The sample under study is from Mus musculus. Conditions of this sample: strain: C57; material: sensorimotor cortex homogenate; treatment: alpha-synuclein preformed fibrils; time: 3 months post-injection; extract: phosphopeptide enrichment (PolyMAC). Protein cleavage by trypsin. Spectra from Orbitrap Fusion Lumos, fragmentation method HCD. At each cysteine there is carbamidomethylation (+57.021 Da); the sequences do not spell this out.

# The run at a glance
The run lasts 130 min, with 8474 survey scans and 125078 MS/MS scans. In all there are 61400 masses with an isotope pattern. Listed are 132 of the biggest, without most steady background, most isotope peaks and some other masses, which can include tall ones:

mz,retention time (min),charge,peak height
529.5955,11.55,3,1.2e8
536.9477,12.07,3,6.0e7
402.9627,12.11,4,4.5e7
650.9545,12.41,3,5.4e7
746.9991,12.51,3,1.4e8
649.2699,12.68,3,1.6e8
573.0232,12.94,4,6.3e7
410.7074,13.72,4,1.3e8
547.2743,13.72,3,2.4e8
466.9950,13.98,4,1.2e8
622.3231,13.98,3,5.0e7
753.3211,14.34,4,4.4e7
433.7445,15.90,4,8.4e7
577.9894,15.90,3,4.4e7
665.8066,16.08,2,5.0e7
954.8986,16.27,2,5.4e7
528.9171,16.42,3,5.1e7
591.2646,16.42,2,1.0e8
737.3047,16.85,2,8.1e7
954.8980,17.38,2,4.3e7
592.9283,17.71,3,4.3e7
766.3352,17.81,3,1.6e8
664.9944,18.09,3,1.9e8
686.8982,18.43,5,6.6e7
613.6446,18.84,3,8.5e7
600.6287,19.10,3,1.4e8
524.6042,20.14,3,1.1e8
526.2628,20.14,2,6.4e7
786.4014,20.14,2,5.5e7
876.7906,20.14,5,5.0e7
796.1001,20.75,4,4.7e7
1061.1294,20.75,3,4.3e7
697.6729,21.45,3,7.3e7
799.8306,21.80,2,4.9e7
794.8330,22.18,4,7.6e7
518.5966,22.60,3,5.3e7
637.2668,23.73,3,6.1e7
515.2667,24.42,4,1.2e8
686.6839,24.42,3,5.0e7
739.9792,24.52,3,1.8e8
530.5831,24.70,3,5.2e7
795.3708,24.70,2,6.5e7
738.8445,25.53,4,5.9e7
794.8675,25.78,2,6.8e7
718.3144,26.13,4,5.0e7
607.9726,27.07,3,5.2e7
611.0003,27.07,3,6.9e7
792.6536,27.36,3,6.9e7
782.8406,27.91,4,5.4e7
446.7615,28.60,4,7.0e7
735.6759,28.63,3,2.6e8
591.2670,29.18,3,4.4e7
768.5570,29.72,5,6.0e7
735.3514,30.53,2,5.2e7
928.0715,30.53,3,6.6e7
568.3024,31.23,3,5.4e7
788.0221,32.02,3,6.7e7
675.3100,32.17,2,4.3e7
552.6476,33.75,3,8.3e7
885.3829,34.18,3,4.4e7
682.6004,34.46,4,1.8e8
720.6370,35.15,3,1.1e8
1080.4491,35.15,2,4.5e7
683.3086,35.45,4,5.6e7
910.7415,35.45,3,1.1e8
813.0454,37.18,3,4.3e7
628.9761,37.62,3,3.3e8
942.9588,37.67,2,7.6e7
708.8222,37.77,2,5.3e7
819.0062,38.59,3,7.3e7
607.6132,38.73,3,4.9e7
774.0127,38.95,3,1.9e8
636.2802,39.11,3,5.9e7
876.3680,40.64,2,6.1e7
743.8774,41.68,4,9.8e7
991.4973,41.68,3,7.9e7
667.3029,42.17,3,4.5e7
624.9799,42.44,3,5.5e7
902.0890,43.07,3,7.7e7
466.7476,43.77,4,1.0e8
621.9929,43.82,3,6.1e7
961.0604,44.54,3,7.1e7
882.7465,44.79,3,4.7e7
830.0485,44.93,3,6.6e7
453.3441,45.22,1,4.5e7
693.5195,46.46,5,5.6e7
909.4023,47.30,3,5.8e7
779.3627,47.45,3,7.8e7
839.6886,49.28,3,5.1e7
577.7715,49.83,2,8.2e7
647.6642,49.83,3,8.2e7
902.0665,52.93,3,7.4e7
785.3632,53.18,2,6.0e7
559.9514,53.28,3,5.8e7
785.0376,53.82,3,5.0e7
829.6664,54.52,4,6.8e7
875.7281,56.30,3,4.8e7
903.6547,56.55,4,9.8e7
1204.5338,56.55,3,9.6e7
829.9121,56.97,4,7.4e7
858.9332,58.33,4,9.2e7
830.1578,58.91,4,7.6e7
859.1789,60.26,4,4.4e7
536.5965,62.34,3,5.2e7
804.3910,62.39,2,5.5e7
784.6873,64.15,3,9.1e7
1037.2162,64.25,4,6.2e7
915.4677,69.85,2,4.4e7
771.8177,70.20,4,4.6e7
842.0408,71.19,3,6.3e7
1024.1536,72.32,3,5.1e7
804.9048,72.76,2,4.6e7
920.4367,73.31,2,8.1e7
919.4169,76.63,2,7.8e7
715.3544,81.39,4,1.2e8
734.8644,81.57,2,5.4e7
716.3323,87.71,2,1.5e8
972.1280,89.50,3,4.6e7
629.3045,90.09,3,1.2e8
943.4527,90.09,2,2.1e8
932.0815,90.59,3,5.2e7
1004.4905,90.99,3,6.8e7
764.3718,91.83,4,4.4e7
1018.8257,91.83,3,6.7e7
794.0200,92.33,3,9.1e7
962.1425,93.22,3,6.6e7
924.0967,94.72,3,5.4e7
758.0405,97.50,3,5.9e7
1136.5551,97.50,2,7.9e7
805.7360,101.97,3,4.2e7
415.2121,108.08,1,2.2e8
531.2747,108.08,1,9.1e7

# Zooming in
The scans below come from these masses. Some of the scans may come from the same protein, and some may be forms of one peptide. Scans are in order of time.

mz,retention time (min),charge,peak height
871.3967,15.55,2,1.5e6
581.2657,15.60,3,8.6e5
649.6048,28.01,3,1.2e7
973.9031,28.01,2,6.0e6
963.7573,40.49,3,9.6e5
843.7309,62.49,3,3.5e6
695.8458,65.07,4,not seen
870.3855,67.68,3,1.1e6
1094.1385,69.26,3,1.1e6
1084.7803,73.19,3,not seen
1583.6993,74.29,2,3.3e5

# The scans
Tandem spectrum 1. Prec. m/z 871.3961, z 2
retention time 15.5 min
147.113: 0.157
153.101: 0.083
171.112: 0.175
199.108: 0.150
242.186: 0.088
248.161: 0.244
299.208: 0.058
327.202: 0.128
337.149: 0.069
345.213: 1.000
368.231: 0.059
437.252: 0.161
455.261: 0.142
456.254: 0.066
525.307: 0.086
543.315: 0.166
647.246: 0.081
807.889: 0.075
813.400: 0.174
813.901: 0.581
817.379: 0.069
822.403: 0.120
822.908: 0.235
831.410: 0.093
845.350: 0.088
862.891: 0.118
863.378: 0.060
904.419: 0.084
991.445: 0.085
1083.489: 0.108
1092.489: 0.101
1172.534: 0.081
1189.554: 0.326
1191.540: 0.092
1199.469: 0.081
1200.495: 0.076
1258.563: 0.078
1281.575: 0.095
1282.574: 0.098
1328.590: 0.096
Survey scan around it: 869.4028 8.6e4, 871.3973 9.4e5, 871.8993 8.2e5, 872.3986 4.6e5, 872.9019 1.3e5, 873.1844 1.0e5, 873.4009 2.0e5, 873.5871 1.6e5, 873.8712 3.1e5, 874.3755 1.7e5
Peak labels:
  147.113 y1
  248.161 y2
  345.213 y3
  543.315 y5
  817.379 y7
  904.419 y8
  991.445 y9
  1092.489 y10
  1189.554 y11
  242.186 b2
  299.208 b3
  1199.469 b11
  327.202 y3-H2O
  525.307 y5-H2O
  1172.534 y11-NH3
  1258.563 y12-H3PO4
  368.231 b4-H2O
  455.261 b5-H3PO4
  822.403 p-H3PO4++
  862.891 p-NH3++
  171.112 int(LG)
  199.108 int(PT)
  647.246 int(PTSSCN)
  822.908 p-H3PO4++ M+1
First choice: KLGSS(ph)PTSSCNPTPTK (leaning) or KLGS(ph)SPTSSCNPTPTK (doubtful)
Positional isomers that this scan does not fully resolve.

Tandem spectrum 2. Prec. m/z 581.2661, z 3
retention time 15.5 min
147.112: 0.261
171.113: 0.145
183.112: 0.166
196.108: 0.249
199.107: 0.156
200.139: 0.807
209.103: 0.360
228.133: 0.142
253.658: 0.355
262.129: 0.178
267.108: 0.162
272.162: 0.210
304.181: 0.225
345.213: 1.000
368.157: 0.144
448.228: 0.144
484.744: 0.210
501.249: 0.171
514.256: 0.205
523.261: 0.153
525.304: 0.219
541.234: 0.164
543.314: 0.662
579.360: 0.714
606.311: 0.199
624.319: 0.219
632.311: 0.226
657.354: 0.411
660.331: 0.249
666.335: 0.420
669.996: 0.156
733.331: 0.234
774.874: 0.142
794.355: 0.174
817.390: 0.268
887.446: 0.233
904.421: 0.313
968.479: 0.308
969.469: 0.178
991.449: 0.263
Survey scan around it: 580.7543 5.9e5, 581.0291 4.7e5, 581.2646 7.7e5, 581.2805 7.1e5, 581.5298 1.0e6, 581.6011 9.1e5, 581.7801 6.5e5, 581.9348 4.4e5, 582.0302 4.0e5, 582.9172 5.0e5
Peak labels:
  147.112 y1
  345.213 y3
  543.314 y5
  272.162 y5++
  657.354 y6
  817.390 y7
  904.421 y8
  991.449 y9
  525.304 y5-H2O
  228.133 b5-H3PO4++
  733.331 b7-H2O
First choice: KLGSS(ph)PTSSCNPTPTK (leaning) or KLGS(ph)SPTSSCNPTPTK (doubtful)
Positional isomers that this scan does not fully resolve.

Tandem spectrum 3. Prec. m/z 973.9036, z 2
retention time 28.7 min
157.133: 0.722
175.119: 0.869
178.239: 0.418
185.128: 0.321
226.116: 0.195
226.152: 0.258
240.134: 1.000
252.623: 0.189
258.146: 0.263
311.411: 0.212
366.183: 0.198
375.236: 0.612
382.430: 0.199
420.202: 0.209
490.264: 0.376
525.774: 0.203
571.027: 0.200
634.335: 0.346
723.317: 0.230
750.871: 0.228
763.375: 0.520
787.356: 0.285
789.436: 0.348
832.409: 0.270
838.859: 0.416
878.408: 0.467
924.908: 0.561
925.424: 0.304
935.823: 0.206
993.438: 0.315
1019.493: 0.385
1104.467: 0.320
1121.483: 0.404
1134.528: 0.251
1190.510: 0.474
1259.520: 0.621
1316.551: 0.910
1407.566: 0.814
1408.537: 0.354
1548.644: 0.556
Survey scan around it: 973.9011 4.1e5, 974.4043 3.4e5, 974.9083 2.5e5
Peak labels:
  175.119 y1
  375.236 y3
  634.335 y5
  763.375 y6
  878.408 y7
  993.438 y8
  1121.483 y9
  185.128 b2
  1104.467 y9-NH3
  1190.510 y10-H3PO4
  1407.566 y12-H3PO4
  157.133 a2
  924.908 p-H3PO4++
  240.134 int(EK-H2O)
  258.146 int(EK)
First choice: AIEKGCS(ph)QDDECVSLR (confident)

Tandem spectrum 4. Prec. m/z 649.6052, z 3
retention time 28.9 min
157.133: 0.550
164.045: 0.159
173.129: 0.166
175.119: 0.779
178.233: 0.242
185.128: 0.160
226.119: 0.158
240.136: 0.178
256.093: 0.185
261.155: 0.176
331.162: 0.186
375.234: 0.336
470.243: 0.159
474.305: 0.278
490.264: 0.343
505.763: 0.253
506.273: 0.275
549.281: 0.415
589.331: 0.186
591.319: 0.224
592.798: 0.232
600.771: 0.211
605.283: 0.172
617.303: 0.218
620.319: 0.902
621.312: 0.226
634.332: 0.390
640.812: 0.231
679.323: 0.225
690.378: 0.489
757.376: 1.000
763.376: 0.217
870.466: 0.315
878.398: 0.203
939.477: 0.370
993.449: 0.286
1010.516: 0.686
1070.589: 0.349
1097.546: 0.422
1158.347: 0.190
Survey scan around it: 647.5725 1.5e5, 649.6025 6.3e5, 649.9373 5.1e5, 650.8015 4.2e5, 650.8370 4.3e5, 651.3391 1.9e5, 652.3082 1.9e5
Same neutral mass as scan 3, in a different charge state and at about the same time. The peaks in common include that scan's b2, y1, y3, y5, y6 and y7.
Peak labels:
  175.119 y1
  375.234 y3
  474.305 y4
  634.332 y5
  763.376 y6
  878.398 y7
  185.128 b2
  617.303 y5-NH3
  157.133 a2
First choice: AIEKGCS(ph)QDDECVSLR (confident)

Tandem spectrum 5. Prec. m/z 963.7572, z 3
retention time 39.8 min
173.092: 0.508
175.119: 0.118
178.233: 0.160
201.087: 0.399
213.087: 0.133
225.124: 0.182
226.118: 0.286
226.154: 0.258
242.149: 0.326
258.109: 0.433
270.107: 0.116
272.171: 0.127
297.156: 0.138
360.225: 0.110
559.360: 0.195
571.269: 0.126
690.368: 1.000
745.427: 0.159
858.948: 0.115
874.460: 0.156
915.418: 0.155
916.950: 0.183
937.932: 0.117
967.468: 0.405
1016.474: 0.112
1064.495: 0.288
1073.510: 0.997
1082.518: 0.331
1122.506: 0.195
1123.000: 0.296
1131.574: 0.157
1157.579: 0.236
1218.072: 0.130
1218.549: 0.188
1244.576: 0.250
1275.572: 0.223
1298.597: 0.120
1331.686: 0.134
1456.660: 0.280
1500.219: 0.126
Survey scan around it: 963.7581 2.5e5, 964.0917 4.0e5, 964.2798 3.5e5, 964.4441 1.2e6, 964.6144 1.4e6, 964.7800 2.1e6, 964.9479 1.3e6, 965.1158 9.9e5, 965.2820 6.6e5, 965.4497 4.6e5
Peak labels:
  175.119 y1
  272.171 y2
  690.368 y6
  1122.506 y20++
  242.149 b2
  916.950 y17-H3PO4++
  967.468 y18-H3PO4++
  1073.510 y20-H3PO4++
  1275.572 y24-H3PO4++
  225.124 b2-NH3
  213.087 int(DP)
  1123.000 y20++ M+1
First choice: LQDSSDPDTGSEEEVSSRLS(ph)PPHSPR (tentative) or LQDSSDPDTGS(ph)EEEVSSRLSPPHSPR (doubtful) or LQDSSDPDTGSEEEVSS(ph)RLSPPHSPR (doubtful) or LQDSSDPDTGSEEEVS(ph)SRLSPPHSPR (doubtful)
Positional isomers that this scan does not fully resolve.

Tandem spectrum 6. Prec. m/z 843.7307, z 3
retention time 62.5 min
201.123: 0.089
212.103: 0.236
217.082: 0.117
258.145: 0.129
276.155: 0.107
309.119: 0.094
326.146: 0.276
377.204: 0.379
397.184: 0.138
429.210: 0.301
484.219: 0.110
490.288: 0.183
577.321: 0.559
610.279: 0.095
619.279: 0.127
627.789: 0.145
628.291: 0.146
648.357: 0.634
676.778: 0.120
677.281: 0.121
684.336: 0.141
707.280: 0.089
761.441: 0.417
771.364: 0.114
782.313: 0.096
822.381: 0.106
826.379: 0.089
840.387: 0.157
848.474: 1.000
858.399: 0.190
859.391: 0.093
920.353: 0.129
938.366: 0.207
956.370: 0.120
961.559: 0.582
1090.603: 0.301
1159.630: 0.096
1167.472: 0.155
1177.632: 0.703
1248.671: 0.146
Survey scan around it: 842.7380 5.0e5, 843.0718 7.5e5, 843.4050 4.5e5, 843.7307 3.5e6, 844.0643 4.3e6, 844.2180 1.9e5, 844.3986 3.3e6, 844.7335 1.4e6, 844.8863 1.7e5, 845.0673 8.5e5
Peak labels:
  276.155 y2
  377.204 y3
  490.288 y4
  577.321 y5
  648.357 y6
  761.441 y7
  848.474 y8
  961.559 y9
  1090.603 y10
  1177.632 y11
  1248.671 y12
  782.313 b8
  956.370 b10
  1167.472 b12
  676.778 b14++
  258.145 y2-H2O
  1159.630 y11-H2O
  429.210 b5-H3PO4
  707.280 b7-H2O
  684.336 b8-H3PO4
  771.364 b9-H3PO4
  858.399 b10-H3PO4
  938.366 b10-H2O
  627.789 b14-H3PO4++
  201.123 int(LS)
  212.103 int(PN)
  217.082 int(SE)
  326.146 int(PNN)
  397.184 int(PNNA)
  484.219 int(PNNAS)
  628.291 b14-H3PO4++ M+1
  677.281 b14++ M+1
First choice: SSKGS(ph)PTGSSPNNASELSLASLTEK (leaning) or SS(ph)KGSPTGSSPNNASELSLASLTEK (doubtful)
Positional isomers that this scan does not fully resolve.

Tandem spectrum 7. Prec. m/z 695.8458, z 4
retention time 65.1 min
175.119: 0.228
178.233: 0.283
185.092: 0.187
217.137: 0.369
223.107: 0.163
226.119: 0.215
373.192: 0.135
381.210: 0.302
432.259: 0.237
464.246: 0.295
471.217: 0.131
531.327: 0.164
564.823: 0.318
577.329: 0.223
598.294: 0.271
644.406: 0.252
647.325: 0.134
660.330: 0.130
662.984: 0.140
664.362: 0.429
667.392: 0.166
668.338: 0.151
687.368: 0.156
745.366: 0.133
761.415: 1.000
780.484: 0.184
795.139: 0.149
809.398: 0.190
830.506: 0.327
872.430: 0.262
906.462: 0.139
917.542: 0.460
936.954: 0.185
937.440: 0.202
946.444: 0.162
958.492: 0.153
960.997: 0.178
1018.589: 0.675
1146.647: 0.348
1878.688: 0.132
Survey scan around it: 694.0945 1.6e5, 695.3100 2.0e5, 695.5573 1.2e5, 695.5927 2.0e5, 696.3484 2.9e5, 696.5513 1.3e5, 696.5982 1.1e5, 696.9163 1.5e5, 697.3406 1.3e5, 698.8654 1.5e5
Peak labels:
  175.119 y1
  464.246 y4
  577.329 y5
  664.362 y6
  761.415 y7
  381.210 y7++
  745.366 b6
  809.398 b13++
First choice: LRSMQELS(ph)TLHIQGSEQPSLTTSR with an M+1 precursor (tentative) or LRSMQELST(ph)LHIQGSEQPSLTTSR with an M+1 precursor (doubtful) or LRSMQELSTLHIQGS(ph)EQPSLTTSR with an M+1 precursor (doubtful)
Positional isomers that this scan does not fully resolve.

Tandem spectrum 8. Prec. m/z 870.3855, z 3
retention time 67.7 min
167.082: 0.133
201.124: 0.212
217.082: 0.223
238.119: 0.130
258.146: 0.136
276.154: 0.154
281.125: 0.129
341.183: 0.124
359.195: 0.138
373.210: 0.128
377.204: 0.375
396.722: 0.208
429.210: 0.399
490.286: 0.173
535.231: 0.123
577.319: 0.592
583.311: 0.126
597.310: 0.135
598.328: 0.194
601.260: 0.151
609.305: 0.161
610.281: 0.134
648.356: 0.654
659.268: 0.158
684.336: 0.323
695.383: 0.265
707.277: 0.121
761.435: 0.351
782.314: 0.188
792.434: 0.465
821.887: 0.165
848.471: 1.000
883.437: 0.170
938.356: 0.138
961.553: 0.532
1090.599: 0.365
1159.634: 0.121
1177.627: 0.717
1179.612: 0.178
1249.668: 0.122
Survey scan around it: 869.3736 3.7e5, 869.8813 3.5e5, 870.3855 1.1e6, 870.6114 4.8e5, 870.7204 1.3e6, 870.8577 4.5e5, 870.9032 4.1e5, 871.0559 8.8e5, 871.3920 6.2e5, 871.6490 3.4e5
Peak labels:
  276.154 y2
  377.204 y3
  490.286 y4
  577.319 y5
  648.356 y6
  761.435 y7
  848.471 y8
  961.553 y9
  1090.599 y10
  1177.627 y11
  782.314 b8
  258.146 y2-H2O
  359.195 y3-H2O
  429.210 b5-H3PO4
  707.277 b7-H2O
  684.336 b8-H3PO4
  938.356 b10-H3PO4
  201.124 int(LS)
  217.082 int(SE)
  373.210 int(ASLT)
First choice: SSKGS(ph)PTGSS(ph)PNNASELSLASLTEK (leaning) or SSKGS(ph)PTGS(ph)SPNNASELSLASLTEK (doubtful) or SS(ph)KGSPTGSS(ph)PNNASELSLASLTEK (doubtful)
Positional isomers that this scan does not fully resolve.

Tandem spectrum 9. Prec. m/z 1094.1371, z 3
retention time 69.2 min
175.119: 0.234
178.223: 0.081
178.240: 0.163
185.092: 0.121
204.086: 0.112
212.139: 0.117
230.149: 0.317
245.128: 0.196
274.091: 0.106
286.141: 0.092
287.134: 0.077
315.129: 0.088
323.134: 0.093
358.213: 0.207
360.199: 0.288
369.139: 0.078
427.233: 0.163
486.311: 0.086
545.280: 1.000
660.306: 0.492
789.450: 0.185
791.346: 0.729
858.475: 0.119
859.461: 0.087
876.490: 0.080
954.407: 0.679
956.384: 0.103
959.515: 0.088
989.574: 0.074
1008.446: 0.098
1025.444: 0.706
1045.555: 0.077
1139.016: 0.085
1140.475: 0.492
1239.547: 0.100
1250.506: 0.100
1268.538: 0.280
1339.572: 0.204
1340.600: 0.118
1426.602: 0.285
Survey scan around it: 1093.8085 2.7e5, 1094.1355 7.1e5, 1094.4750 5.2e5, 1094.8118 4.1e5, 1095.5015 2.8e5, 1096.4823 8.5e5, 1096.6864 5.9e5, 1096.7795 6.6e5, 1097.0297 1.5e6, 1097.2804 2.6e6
Peak labels:
  175.119 y1
  360.199 y3
  545.280 y5
  660.306 y6
  791.346 y7
  954.407 y8
  1025.444 y9
  1140.475 y10
  1268.538 y11
  1339.572 y12
  1426.602 y13
  789.450 b7
  876.490 b8
  989.574 b9
  185.092 b2-H2O
  286.141 b3-H2O
  858.475 b8-H2O
  859.461 b8-NH3
  212.139 int(TK-H2O)
  230.149 int(TK)
  245.128 int(PF)
  287.134 int(SAQ)
  315.129 int(AQD)
  358.213 int(PFI)
  486.311 int(KPFI)
First choice: TTTKPFISITAQS(ph)S(ph)TESAQDAYMDGQGQR with an M+1 precursor (doubtful) or TTTKPFISIT(ph)AQS(ph)STESAQDAYMDGQGQR with an M+1 precursor (doubtful) or TTTKPFISIT(ph)AQSS(ph)TESAQDAYMDGQGQR with an M+1 precursor (doubtful) or TTTKPFISITAQS(ph)ST(ph)ESAQDAYMDGQGQR with an M+1 precursor (doubtful)
Positional isomers that this scan does not fully resolve.

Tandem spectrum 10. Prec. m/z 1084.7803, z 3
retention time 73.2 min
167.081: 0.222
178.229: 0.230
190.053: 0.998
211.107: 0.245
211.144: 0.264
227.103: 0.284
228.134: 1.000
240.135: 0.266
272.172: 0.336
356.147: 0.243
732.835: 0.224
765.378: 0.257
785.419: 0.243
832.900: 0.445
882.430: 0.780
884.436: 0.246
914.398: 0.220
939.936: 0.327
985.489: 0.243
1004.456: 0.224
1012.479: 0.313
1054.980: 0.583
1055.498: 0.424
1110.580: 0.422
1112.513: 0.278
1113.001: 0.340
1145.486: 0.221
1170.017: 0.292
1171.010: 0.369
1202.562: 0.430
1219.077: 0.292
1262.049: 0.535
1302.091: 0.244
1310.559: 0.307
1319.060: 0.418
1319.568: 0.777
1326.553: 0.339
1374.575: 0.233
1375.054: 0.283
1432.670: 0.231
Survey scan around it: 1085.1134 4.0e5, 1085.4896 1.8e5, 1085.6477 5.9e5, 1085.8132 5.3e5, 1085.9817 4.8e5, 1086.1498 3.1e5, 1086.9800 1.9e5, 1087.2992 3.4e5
Peak labels:
  272.172 y2
  1202.562 y10
  732.835 y12++
  832.900 y14++
  882.430 y15++
  939.936 y16++
  1004.456 y17++
  1054.980 y18++
  1112.513 y19++
  1170.017 y20++
  1310.559 y22++
  190.053 b1
  985.489 y8-NH3
  1319.060 y23-H3PO4++
  1319.568 y23-H3PO4++ M+1
First choice: (ac)-M(ox)LSQDS(ph)NDDTEDVSLFDAEEETTNRPR (fairly confident) or (ac)-M(ox)LS(ph)QDSNDDTEDVSLFDAEEETTNRPR (doubtful)
Positional isomers that this scan does not fully resolve.

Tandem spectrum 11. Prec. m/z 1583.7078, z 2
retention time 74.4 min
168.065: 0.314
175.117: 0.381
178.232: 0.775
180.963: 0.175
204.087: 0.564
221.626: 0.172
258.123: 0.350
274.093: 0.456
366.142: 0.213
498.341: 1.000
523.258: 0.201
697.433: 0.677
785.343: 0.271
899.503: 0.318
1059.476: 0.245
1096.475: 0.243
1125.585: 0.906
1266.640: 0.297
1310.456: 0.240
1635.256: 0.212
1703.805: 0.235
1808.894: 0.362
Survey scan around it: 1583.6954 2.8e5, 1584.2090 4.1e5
Peak labels:
  175.117 y1
  498.341 y4
  697.433 y6
  899.503 y8
  1125.585 y10
  258.123 b2
  1059.476 b10
  785.343 b7-H2O
First choice: WALSTEDANASDPSAEGTAS(ph)PESDAQPLIR (tentative)

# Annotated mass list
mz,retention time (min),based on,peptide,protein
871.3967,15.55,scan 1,KLGSS(ph)PTSSCNPTPTK (site uncertain),Specc1
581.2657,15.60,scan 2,KLGSS(ph)PTSSCNPTPTK (site uncertain),Specc1
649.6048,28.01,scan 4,AIEKGCS(ph)QDDECVSLR,Dlgap1
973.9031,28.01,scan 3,AIEKGCS(ph)QDDECVSLR,Dlgap1
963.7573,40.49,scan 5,LQDSSDPDTGSEEEVSSRLS(ph)PPHSPR (site uncertain),Arhgef2
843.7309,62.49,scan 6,SSKGS(ph)PTGSSPNNASELSLASLTEK (site uncertain),Specc1
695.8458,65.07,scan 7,LRSMQELS(ph)TLHIQGSEQPSLTTSR with an M+1 precursor (site uncertain),Kcnd3
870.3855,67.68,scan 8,SSKGS(ph)PTGSS(ph)PNNASELSLASLTEK (site uncertain),Specc1
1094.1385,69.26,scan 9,TTTKPFISITAQS(ph)S(ph)TESAQDAYMDGQGQR with an M+1 precursor (only a guess),"Dlgap1, if the peptide is right"
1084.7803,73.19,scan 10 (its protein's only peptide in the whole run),(ac)-M(ox)LSQDS(ph)NDDTEDVSLFDAEEETTNRPR (site uncertain),Tvp23b (rests on one peptide)
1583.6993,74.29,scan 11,WALSTEDANASDPSAEGTAS(ph)PESDAQPLIR (uncertain),"Specc1, if the peptide is right"

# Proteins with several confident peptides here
- Scans 1, 2, 6 and 8: 2 peptides of Cytospin-B (Specc1, Q5SXY1). These scans cover residues 129-144 and 351-375 of its 1067 residues. Scan 11 may belong here too.